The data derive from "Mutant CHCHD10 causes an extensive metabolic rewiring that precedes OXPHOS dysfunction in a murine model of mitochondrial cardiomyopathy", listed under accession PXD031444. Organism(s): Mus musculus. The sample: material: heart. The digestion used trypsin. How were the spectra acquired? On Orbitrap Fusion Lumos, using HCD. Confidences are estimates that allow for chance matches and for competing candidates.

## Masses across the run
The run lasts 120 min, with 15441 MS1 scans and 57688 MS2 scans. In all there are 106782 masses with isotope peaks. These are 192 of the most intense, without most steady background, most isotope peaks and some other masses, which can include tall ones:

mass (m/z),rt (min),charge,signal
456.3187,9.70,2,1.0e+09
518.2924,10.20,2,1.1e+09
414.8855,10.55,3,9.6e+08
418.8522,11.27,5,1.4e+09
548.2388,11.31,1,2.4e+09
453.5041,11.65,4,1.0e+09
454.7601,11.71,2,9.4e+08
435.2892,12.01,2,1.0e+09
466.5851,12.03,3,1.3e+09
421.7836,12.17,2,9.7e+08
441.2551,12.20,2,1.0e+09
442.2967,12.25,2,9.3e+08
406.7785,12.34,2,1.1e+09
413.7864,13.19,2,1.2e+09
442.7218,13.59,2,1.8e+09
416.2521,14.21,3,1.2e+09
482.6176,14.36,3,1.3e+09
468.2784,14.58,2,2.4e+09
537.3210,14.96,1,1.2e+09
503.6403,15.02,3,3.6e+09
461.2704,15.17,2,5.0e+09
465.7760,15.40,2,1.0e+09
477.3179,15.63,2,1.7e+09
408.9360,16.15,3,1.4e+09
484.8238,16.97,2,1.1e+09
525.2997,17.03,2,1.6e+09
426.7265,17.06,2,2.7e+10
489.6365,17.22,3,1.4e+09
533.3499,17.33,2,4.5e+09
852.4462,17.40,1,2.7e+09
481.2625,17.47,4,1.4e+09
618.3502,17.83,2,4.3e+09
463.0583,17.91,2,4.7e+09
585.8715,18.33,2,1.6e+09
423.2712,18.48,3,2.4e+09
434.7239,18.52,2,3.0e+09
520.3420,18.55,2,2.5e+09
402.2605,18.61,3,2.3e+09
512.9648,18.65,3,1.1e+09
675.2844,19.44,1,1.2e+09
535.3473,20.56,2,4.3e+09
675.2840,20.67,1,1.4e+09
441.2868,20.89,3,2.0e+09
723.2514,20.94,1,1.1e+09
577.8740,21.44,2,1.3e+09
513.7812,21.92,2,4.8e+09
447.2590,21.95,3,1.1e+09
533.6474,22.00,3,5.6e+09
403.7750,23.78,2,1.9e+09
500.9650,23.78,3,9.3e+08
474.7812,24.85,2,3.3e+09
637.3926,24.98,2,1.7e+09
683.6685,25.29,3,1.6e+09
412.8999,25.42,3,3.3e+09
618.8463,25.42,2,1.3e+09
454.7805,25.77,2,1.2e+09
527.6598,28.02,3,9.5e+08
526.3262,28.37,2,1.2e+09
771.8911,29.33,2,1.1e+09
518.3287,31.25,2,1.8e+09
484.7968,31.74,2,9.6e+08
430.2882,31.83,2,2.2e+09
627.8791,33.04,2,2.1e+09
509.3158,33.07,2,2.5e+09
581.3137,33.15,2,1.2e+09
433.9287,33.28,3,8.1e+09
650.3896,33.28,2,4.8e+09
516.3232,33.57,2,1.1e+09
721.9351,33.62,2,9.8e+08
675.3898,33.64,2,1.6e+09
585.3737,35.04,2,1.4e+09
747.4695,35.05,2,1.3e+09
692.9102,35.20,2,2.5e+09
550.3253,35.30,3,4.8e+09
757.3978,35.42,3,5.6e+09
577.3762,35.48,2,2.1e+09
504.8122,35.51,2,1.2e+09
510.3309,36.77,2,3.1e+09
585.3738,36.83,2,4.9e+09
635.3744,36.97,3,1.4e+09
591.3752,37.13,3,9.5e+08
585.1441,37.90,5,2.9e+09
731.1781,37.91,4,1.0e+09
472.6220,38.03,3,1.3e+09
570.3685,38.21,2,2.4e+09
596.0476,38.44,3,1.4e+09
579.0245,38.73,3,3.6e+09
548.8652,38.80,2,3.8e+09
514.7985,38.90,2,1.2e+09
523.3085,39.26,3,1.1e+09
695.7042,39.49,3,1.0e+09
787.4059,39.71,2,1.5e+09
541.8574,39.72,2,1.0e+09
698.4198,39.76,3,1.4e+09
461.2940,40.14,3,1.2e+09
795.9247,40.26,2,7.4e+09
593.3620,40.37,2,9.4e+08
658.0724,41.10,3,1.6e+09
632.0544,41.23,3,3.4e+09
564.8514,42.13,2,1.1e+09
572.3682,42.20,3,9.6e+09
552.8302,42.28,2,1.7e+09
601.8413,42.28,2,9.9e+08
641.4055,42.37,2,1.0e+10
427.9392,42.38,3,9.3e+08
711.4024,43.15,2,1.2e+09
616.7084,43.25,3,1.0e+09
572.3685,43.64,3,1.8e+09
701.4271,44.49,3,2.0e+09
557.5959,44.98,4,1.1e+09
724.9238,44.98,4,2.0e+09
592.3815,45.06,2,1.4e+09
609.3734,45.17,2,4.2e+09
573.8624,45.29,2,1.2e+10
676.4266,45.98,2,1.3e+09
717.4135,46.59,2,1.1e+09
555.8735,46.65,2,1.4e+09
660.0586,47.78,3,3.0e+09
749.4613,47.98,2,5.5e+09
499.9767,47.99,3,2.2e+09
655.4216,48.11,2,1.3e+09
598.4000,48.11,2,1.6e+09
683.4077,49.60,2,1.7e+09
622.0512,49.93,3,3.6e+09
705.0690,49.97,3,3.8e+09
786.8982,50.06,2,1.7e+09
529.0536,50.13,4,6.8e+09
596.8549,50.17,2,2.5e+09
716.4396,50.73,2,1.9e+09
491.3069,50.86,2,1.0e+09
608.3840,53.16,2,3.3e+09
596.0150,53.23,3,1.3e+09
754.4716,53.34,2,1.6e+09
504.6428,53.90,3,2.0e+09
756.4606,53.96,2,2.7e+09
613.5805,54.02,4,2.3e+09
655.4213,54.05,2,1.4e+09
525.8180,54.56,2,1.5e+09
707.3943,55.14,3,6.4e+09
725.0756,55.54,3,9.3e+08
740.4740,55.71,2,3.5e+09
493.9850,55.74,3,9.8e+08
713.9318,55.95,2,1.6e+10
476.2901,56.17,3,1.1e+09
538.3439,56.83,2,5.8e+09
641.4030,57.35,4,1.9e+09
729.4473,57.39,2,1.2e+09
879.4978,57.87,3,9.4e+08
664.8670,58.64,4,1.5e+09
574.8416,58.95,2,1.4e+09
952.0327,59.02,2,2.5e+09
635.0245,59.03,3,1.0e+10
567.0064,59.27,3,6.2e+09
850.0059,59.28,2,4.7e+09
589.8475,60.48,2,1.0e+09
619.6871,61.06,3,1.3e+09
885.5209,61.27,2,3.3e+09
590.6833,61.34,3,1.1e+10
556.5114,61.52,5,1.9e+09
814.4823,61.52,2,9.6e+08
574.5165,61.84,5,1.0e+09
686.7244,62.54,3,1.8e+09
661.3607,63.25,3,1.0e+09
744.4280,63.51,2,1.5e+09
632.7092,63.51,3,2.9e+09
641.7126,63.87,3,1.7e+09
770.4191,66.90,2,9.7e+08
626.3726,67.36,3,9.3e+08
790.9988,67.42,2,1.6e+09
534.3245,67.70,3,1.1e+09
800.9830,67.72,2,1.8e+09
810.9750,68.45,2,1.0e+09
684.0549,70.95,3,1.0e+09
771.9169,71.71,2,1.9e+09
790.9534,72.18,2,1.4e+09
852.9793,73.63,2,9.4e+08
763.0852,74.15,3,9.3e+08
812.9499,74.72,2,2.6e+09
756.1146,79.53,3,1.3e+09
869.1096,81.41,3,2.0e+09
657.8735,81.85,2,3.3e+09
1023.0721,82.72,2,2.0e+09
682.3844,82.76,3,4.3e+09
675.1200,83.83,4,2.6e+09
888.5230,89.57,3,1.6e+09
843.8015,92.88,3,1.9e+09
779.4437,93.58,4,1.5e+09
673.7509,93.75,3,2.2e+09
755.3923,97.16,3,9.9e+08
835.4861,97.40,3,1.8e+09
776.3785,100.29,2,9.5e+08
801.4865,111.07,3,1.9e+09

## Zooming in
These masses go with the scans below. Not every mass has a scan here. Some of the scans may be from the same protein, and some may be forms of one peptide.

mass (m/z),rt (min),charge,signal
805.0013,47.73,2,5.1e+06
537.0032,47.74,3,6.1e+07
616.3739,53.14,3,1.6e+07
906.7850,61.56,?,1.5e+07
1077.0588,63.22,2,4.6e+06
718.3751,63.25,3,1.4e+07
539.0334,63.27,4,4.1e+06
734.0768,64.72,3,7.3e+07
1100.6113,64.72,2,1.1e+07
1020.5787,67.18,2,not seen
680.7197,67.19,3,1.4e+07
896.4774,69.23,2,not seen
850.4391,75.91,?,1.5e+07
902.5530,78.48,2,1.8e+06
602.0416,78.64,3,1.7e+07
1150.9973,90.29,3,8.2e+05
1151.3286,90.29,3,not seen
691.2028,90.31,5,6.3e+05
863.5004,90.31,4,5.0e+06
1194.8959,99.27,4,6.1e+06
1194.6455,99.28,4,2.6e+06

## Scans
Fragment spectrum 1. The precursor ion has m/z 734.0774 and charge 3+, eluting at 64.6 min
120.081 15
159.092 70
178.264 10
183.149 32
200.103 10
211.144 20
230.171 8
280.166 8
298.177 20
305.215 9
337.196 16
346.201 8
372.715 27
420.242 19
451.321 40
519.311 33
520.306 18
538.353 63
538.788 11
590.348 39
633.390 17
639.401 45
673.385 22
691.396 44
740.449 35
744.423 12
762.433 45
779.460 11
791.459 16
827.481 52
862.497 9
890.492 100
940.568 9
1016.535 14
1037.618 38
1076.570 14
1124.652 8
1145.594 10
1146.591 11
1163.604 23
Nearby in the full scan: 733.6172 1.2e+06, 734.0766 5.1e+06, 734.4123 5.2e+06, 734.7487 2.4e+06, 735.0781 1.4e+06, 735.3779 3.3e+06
Shortlist:
* [TMTpro]-DVATAQWSPLSTTSK[TMTpro] 99%
Protein: Titin (Ttn, A2ASS6)
Fragment annotation: 451.321 = y1 | 538.353 = y2 | 639.401 = y3 | 740.449 = y4 | 827.481 = y5 | 940.568 = y6 | 1037.618 = y7 | 1124.652 = y8 | 420.242 = b1 | 519.311 = b2 | 590.348 = b3 | 691.396 = b4 | 762.433 = b5 | 890.492 = b6 | 1076.570 = b7 | 1163.604 = b8 | 673.385 = b4-H2O | 744.423 = b5-H2O | 1145.594 = b8-H2O | 862.497 = a6 | 183.149 = internal PL-CO | 200.103 = internal AQ | 211.144 = internal PL | 280.166 = internal SPL-H2O | 298.177 = internal SPL | 159.092 = imm(W) | 305.215 = cleaved tag | 1146.591 = b8-H2O isotope

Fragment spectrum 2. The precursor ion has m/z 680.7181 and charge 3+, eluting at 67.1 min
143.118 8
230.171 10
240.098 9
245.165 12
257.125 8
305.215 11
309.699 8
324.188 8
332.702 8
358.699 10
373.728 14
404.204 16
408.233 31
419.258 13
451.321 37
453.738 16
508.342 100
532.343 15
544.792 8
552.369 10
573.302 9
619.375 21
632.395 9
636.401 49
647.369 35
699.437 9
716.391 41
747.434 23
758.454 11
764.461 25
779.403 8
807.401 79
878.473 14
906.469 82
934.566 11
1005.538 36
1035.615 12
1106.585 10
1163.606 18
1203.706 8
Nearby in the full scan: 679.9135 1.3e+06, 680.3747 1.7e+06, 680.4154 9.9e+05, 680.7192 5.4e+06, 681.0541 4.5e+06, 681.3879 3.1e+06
Shortlist:
* [TMTpro]-NLDC[Carbamidomethyl]VVTGLQQGK[TMTpro] 99%
Protein: Titin (Ttn, A2ASS6)
Fragment annotation: 451.321 = y1 | 508.342 = y2 | 636.401 = y3 | 764.461 = y4 | 934.566 = y6 | 1035.615 = y7 | 419.258 = b1 | 532.343 = b2 | 647.369 = b3 | 807.401 = b4 | 906.469 = b5 | 1005.538 = b6 | 1106.585 = b7 | 1163.606 = b8 | 747.434 = y4-NH3 | 619.375 = a3 | 779.403 = a4 | 878.473 = a5 | 257.125 = internal QQ | 305.215 = cleaved tag

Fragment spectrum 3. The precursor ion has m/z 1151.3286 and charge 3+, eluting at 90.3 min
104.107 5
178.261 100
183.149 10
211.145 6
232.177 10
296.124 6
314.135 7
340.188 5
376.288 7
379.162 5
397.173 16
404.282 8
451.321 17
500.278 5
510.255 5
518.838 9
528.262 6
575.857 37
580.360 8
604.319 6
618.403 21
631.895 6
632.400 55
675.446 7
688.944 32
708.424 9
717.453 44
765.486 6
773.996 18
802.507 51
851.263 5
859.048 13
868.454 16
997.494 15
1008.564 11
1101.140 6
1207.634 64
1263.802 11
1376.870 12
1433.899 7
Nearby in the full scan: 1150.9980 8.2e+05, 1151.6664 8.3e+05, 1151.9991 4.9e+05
Shortlist:
* [TMTpro]-VK[TMTpro]AENIIGLGLPDTTIPIEC[Carbamidomethyl]QEK[TMTpro] via the M+1 peak 99%
Protein: Titin (Ttn, A2ASS6)
Fragment annotation: 451.321 = y1 | 580.360 = y2 | 708.424 = y3 | 868.454 = y4 | 997.494 = y5 | 1207.634 = y7 | 604.319 = y7^2+ | 404.282 = b1 | 518.838 = b4^2+ | 575.857 = b5^2+ | 1263.802 = b6 | 632.400 = b6^2+ | 1376.870 = b7 | 688.944 = b7^2+ | 1433.899 = b8 | 717.453 = b8^2+ | 773.996 = b9^2+ | 802.507 = b10^2+ | 859.048 = b11^2+ | 765.486 = b9-NH3^2+ | 376.288 = a1 | 183.149 = internal LP-CO | 211.145 = internal LP | 296.124 = internal PDT-H2O | 314.135 = internal PDT | 340.188 = internal PIE

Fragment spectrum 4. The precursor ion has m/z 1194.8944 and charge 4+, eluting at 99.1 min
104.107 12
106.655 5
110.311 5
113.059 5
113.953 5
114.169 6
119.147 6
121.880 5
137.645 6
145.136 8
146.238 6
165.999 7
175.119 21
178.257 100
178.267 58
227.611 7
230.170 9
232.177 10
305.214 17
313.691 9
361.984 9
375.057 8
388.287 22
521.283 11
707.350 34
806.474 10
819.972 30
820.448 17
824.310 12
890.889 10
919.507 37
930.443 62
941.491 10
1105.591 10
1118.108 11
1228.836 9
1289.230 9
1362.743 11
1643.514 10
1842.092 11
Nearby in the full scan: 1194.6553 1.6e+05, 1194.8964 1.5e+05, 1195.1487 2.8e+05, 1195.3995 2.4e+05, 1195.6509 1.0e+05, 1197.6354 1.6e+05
Shortlist:
* [TMTpro]-ESADLVWTK[TMTpro]PLSDGGSPILGYVVEYQK[TMTpro]PGTAQWDR via the M+1 peak 90%
Protein: Titin (Ttn, A2ASS6)
Fragment annotation: 175.119 = y1 | 930.443 = y8 | 1362.743 = y9 | 941.491 = y13^2+ | 521.283 = b2 | 707.350 = b4 | 820.448 = b5 | 919.507 = b6 | 1105.591 = b7 | 819.972 = b9^2+ | 305.214 = cleaved tag

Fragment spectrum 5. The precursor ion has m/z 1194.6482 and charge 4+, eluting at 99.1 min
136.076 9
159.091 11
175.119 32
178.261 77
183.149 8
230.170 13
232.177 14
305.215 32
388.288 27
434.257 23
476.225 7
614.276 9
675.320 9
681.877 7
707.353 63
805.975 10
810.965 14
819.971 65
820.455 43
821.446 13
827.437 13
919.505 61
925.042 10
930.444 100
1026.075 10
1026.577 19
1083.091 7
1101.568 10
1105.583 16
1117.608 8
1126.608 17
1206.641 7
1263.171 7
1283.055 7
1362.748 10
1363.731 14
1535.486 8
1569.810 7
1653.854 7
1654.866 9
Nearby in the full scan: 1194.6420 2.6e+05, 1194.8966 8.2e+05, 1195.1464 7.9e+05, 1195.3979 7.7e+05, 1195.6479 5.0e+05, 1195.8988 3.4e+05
Shortlist:
* [TMTpro]-ESADLVWTK[TMTpro]PLSDGGSPILGYVVEYQK[TMTpro]PGTAQWDR 90%
Protein: Titin (Ttn, A2ASS6)
Fragment annotation: 175.119 = y1 | 476.225 = y3 | 675.320 = y5 | 930.444 = y8 | 1362.748 = y9 | 681.877 = y9^2+ | 1653.854 = y11 | 827.437 = y11^2+ | 434.257 = b1 | 707.353 = b4 | 919.505 = b6 | 1105.583 = b7 | 1206.641 = b8 | 819.971 = b9^2+ | 925.042 = b11^2+ | 1026.075 = b13^2+ | 1083.091 = b15^2+ | 1126.608 = b16^2+ | 810.965 = b9-H2O^2+ | 1117.608 = b16-H2O^2+ | 136.076 = imm(Y) | 159.091 = imm(W) | 305.215 = cleaved tag | 1026.577 = b13^2+ isotope | 1654.866 = y11 isotope

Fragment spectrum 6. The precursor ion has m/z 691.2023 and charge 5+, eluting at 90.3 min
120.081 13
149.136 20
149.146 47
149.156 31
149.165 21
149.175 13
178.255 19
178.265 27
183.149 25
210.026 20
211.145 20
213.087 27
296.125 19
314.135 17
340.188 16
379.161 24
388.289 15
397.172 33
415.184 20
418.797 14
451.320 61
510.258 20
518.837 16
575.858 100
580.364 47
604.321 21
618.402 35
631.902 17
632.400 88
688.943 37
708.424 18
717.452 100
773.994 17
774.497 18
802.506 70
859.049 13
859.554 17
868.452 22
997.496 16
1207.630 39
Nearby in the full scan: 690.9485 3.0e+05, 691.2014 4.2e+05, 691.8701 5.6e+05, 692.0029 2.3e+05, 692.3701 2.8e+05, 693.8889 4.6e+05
Shortlist:
* [TMTpro]-VK[TMTpro]AENIIGLGLPDTTIPIEC[Carbamidomethyl]QEK[TMTpro] via the M+1 peak 99%
Protein: Titin (Ttn, A2ASS6)
Fragment annotation: 451.320 = y1 | 580.364 = y2 | 708.424 = y3 | 868.452 = y4 | 997.496 = y5 | 1207.630 = y7 | 604.321 = y7^2+ | 418.797 = b2^2+ | 518.837 = b4^2+ | 575.858 = b5^2+ | 632.400 = b6^2+ | 688.943 = b7^2+ | 717.452 = b8^2+ | 773.994 = b9^2+ | 802.506 = b10^2+ | 859.049 = b11^2+ | 183.149 = internal LP-CO | 211.145 = internal LP | 213.087 = internal PD | 296.125 = internal PDT-H2O | 314.135 = internal PDT | 340.188 = internal PIE | 415.184 = internal PDTT | 774.497 = b9^2+ isotope | 859.554 = b11^2+ isotope

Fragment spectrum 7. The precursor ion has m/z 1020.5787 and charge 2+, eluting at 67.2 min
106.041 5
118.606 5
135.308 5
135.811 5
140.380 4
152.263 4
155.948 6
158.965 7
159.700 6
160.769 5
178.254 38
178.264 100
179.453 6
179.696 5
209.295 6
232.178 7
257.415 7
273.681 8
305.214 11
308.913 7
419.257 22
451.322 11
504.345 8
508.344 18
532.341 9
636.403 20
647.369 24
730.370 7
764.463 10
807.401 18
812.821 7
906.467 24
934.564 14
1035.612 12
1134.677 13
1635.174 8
The same neutral mass as scan 2, at another charge and at about the same time. Shared peaks include that scan's b4, b5, y1, y2, y3, y4, y6 and y7.
Shortlist:
* [TMTpro]-NLDC[Carbamidomethyl]VVTGLQQGK[TMTpro] 99%
Protein: Titin (Ttn, A2ASS6)
Fragment annotation: 451.322 = y1 | 508.344 = y2 | 636.403 = y3 | 764.463 = y4 | 934.564 = y6 | 1035.612 = y7 | 1134.677 = y8 | 419.257 = b1 | 532.341 = b2 | 647.369 = b3 | 807.401 = b4 | 906.467 = b5 | 504.345 = a2 | 305.214 = cleaved tag

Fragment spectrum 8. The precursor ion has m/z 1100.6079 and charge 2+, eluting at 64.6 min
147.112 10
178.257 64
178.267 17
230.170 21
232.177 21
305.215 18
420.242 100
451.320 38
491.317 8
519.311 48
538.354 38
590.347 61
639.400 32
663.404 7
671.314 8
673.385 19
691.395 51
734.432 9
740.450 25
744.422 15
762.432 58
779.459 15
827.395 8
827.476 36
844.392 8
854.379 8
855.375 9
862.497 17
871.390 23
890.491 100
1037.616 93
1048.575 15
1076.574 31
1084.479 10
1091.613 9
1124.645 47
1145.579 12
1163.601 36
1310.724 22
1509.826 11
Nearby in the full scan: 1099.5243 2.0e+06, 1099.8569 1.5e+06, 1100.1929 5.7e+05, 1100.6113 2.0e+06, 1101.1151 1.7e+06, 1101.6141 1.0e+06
Same neutral mass as scan 1, in a different charge state and at about the same time. Recurring here: scan 1's b8, y1, y2, y3, y4, y5, y7 and y8.
Shortlist:
* [TMTpro]-DVATAQWSPLSTTSK[TMTpro] 99%
Protein: Titin (Ttn, A2ASS6)
Fragment annotation: 451.320 = y1 | 538.354 = y2 | 639.400 = y3 | 740.450 = y4 | 827.476 = y5 | 1037.616 = y7 | 1124.645 = y8 | 1310.724 = y9 | 1509.826 = y11 | 420.242 = b1 | 519.311 = b2 | 590.347 = b3 | 691.395 = b4 | 762.432 = b5 | 890.491 = b6 | 1076.574 = b7 | 1163.601 = b8 | 673.385 = b4-H2O | 744.422 = b5-H2O | 491.317 = a2 | 663.404 = a4 | 734.432 = a5 | 862.497 = a6 | 1048.575 = a7 | 1091.613 = p-H2O^2+ | 305.215 = cleaved tag

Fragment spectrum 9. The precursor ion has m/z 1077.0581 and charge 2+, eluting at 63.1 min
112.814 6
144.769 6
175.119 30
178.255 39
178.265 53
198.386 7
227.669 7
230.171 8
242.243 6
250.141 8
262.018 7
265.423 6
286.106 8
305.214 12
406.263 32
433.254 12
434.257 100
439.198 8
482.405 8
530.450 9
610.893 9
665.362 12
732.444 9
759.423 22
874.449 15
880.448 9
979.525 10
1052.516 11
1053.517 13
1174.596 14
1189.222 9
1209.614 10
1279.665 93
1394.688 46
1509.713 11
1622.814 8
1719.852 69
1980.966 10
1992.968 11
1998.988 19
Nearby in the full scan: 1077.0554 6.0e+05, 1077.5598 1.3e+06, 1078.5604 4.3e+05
Shortlist:
* [TMTpro]-EPLDDGGSVVTNYVVER 99%
Protein: Titin (Ttn, A2ASS6)
Fragment annotation: 175.119 = y1 | 665.362 = y5 | 880.448 = y7 | 979.525 = y8 | 1279.665 = y12 | 1394.688 = y13 | 1509.713 = y14 | 1622.814 = y15 | 1719.852 = y16 | 434.257 = b1 | 759.423 = b4 | 874.449 = b5 | 1174.596 = b9 | 406.263 = a1 | 305.214 = cleaved tag

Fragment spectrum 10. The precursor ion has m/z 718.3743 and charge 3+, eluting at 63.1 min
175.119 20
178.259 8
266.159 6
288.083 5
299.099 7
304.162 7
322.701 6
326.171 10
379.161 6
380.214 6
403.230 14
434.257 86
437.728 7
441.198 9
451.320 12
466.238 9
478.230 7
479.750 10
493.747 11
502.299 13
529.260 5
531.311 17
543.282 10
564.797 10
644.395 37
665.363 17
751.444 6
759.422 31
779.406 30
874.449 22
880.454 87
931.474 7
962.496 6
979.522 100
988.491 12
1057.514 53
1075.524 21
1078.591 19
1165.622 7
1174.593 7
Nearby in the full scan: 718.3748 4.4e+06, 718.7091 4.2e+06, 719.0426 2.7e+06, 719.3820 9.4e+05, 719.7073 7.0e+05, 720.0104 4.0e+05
The same neutral mass as scan 9, in a different charge state and at about the same time. Recurring here: that scan's b1, b4, b5, b9, y1, y5, y7 and y8.
Shortlist:
* [TMTpro]-EPLDDGGSVVTNYVVER 99%
Protein: Titin (Ttn, A2ASS6)
Fragment annotation: 175.119 = y1 | 304.162 = y2 | 403.230 = y3 | 502.299 = y4 | 665.363 = y5 | 779.406 = y6 | 880.454 = y7 | 979.522 = y8 | 1078.591 = y9 | 1165.622 = y10 | 434.257 = b1 | 531.311 = b2 | 644.395 = b3 | 759.422 = b4 | 874.449 = b5 | 931.474 = b6 | 988.491 = b7 | 1075.524 = b8 | 1174.593 = b9 | 962.496 = y8-NH3 | 1057.514 = b8-H2O | 288.083 = internal DDG | 326.171 = internal PLD | 379.161 = internal TNY | 441.198 = internal PLDD | 478.230 = internal VTNY

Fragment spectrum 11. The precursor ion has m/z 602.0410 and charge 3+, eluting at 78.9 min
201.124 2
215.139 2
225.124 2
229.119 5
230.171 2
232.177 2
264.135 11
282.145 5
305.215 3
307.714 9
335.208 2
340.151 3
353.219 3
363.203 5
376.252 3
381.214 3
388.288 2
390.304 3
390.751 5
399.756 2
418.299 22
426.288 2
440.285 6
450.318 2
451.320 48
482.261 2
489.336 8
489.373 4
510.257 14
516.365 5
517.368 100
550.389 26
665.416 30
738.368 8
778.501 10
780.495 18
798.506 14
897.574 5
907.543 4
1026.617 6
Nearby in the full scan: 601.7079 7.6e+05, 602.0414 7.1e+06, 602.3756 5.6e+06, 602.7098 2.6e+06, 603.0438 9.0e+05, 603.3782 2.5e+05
Shortlist:
* [TMTpro]-LVPPSVELDVK[TMTpro] 99%
Protein: Titin (Ttn, A2ASS6)
Fragment annotation: 451.320 = y1 | 550.389 = y2 | 665.416 = y3 | 778.501 = y4 | 907.543 = y5 | 418.299 = b1 | 517.368 = b2 | 798.506 = b5 | 897.574 = b6 | 1026.617 = b7 | 780.495 = b5-H2O | 390.304 = a1 | 489.373 = a2 | 201.124 = internal VE-CO | 229.119 = internal VE | 264.135 = internal PPS-H2O | 282.145 = internal PPS | 381.214 = internal VPPS | 510.257 = internal PPSVE | 305.215 = cleaved tag

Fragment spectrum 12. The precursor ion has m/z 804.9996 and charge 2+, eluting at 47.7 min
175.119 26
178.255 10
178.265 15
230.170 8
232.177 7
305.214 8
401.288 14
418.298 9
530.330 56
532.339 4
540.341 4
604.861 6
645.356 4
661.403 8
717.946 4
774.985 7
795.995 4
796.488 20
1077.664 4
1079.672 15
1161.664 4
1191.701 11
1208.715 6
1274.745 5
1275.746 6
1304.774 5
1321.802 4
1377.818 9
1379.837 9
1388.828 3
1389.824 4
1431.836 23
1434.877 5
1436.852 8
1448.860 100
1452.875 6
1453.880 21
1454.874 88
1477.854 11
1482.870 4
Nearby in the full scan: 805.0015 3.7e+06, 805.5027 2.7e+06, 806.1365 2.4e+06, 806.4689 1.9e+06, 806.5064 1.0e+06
Shortlist:
* [TMTpro]-INK[TMTpro]DELIR 99%
Protein: Titin (Ttn, A2ASS6)
Fragment annotation: 175.119 = y1 | 401.288 = y3 | 530.330 = y4 | 645.356 = y5 | 1077.664 = y6 | 1191.701 = y7 | 418.298 = b1 | 532.339 = b2 | 1079.672 = b4 | 540.341 = b4^2+ | 1208.715 = b5 | 604.861 = b5^2+ | 1321.802 = b6 | 661.403 = b6^2+ | 1434.877 = b7 | 717.946 = b7^2+ | 1304.774 = b6-NH3 | 795.995 = p-H2O^2+ | 796.488 = p-NH3^2+ | 305.214 = cleaved tag

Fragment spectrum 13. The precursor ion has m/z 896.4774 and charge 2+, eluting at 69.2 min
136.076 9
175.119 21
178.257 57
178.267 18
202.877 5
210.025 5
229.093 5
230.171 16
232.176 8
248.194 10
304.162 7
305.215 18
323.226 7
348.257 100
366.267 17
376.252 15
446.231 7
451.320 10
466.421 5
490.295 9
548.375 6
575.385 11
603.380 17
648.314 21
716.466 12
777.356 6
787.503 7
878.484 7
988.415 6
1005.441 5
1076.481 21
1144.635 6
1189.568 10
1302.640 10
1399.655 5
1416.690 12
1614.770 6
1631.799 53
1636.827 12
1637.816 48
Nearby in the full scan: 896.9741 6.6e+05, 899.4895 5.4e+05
Shortlist:
* [TMTpro]-ANLLANNEYYFR 90%
Protein: Titin (Ttn, A2ASS6)
Fragment annotation: 175.119 = y1 | 648.314 = y4 | 777.356 = y5 | 1005.441 = y7 | 1076.481 = y8 | 1189.568 = y9 | 1302.640 = y10 | 1416.690 = y11 | 376.252 = b1 | 490.295 = b2 | 603.380 = b3 | 716.466 = b4 | 787.503 = b5 | 1144.635 = b8 | 988.415 = y7-NH3 | 1399.655 = y11-NH3 | 348.257 = a1 | 575.385 = a3 | 229.093 = internal NN | 136.076 = imm(Y) | 305.215 = cleaved tag

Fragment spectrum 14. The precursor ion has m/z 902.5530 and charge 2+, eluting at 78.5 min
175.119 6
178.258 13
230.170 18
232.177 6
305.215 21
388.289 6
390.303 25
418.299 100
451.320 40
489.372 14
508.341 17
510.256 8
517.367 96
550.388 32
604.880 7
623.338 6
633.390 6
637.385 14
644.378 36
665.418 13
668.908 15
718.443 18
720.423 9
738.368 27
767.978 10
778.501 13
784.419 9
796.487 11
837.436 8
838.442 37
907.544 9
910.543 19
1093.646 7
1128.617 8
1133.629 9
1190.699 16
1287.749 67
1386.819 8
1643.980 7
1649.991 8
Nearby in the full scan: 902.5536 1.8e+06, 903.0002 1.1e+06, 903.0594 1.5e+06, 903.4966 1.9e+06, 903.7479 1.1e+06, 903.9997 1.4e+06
Same neutral mass as scan 11, in a different charge state and at about the same time. Recurring here: that scan's b1, b2, y1, y2, y3, y4 and y5.
Shortlist:
* [TMTpro]-LVPPSVELDVK[TMTpro] 90%
Protein: Titin (Ttn, A2ASS6)
Fragment annotation: 451.320 = y1 | 550.388 = y2 | 665.418 = y3 | 778.501 = y4 | 907.544 = y5 | 1093.646 = y7 | 1190.699 = y8 | 1287.749 = y9 | 644.378 = y9^2+ | 1386.819 = y10 | 418.299 = b1 | 517.367 = b2 | 390.303 = a1 | 489.372 = a2 | 510.256 = internal PPSVE | 623.338 = internal PPSVEL | 305.215 = cleaved tag

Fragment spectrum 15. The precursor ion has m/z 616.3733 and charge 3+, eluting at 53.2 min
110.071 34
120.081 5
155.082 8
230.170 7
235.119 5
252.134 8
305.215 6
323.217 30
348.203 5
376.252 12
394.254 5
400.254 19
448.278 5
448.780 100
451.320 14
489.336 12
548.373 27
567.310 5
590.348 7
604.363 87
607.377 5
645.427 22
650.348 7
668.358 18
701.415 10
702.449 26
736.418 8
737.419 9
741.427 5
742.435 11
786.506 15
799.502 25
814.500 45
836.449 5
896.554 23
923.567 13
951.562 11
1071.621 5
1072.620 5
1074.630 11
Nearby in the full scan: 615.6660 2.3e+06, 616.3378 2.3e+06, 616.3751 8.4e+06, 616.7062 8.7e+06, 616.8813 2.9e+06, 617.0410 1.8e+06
Shortlist:
* [TMTpro]-ALDPLHPPGPPK[TMTpro] 99%
Protein: Titin (Ttn, A2ASS6)
Fragment annotation: 451.320 = y1 | 548.373 = y2 | 645.427 = y3 | 323.217 = y3^2+ | 702.449 = y4 | 799.502 = y5 | 400.254 = y5^2+ | 896.554 = y6 | 448.780 = y6^2+ | 376.252 = b1 | 489.336 = b2 | 604.363 = b3 | 701.415 = b4 | 814.500 = b5 | 951.562 = b6 | 786.506 = a5 | 923.567 = a6 | 155.082 = internal PG | 235.119 = internal HP | 252.134 = internal PPG | 348.203 = internal PLH | 110.071 = imm(H) | 305.215 = cleaved tag

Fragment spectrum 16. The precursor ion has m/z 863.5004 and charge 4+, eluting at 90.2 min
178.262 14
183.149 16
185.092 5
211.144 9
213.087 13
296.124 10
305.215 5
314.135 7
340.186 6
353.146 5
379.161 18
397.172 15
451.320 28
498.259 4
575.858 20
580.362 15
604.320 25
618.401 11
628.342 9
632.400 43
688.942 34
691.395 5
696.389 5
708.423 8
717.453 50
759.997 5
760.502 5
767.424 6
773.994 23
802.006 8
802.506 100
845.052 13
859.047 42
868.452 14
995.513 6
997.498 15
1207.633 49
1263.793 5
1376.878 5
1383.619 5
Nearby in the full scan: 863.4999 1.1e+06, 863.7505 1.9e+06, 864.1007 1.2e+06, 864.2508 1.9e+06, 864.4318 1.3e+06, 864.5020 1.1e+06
Shortlist:
* [TMTpro]-VK[TMTpro]AENIIGLGLPDTTIPIEC[Carbamidomethyl]QEK[TMTpro] 99%
Protein: Titin (Ttn, A2ASS6)
Fragment annotation: 451.320 = y1 | 580.362 = y2 | 708.423 = y3 | 868.452 = y4 | 997.498 = y5 | 1207.633 = y7 | 604.320 = y7^2+ | 575.858 = b5^2+ | 1263.793 = b6 | 632.400 = b6^2+ | 1376.878 = b7 | 688.942 = b7^2+ | 717.453 = b8^2+ | 773.994 = b9^2+ | 802.506 = b10^2+ | 859.047 = b11^2+ | 691.395 = y3-NH3 | 183.149 = internal LP-CO | 185.092 = internal PD-CO | 211.144 = internal LP | 213.087 = internal PD | 296.124 = internal PDT-H2O | 314.135 = internal PDT | 340.186 = internal PIE | 305.215 = cleaved tag

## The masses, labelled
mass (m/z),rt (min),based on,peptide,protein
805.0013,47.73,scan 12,[TMTpro]-INK[TMTpro]DELIR,Ttn
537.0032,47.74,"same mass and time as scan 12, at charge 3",[TMTpro]-INK[TMTpro]DELIR,Ttn
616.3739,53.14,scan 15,[TMTpro]-ALDPLHPPGPPK[TMTpro],Ttn
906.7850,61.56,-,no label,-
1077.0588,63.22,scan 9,[TMTpro]-EPLDDGGSVVTNYVVER,Ttn
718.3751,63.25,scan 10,[TMTpro]-EPLDDGGSVVTNYVVER,Ttn
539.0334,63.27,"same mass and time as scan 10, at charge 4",[TMTpro]-EPLDDGGSVVTNYVVER,Ttn
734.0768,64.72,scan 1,[TMTpro]-DVATAQWSPLSTTSK[TMTpro],Ttn
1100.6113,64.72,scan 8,[TMTpro]-DVATAQWSPLSTTSK[TMTpro],Ttn
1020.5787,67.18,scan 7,[TMTpro]-NLDC[Carbamidomethyl]VVTGLQQGK[TMTpro],Ttn
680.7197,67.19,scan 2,[TMTpro]-NLDC[Carbamidomethyl]VVTGLQQGK[TMTpro],Ttn
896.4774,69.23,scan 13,[TMTpro]-ANLLANNEYYFR,Ttn
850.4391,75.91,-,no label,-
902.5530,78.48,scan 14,[TMTpro]-LVPPSVELDVK[TMTpro],Ttn
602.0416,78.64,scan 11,[TMTpro]-LVPPSVELDVK[TMTpro],Ttn
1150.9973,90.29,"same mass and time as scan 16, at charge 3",[TMTpro]-VK[TMTpro]AENIIGLGLPDTTIPIEC[Carbamidomethyl]QEK[TMTpro],Ttn
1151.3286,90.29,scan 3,[TMTpro]-VK[TMTpro]AENIIGLGLPDTTIPIEC[Carbamidomethyl]QEK[TMTpro] via the M+1 peak,Ttn
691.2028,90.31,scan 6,[TMTpro]-VK[TMTpro]AENIIGLGLPDTTIPIEC[Carbamidomethyl]QEK[TMTpro] via the M+1 peak,Ttn
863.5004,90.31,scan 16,[TMTpro]-VK[TMTpro]AENIIGLGLPDTTIPIEC[Carbamidomethyl]QEK[TMTpro],Ttn
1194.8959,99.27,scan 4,[TMTpro]-ESADLVWTK[TMTpro]PLSDGGSPILGYVVEYQK[TMTpro]PGTAQWDR via the M+1 peak,Ttn
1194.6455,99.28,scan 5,[TMTpro]-ESADLVWTK[TMTpro]PLSDGGSPILGYVVEYQK[TMTpro]PGTAQWDR,Ttn

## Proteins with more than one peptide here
- Scans 1, 2, 3, 4, 5, 6, 7, 8, 9, 10, 11, 12, 13, 14, 15 and 16: 9 peptides of Titin (Ttn, A2ASS6). These scans cover residues 19121-19137, 19139-19153, 19192-19203, 19253-19265, 19271-19304, 19607-19649 and 19851-19862 of its 35213 residues.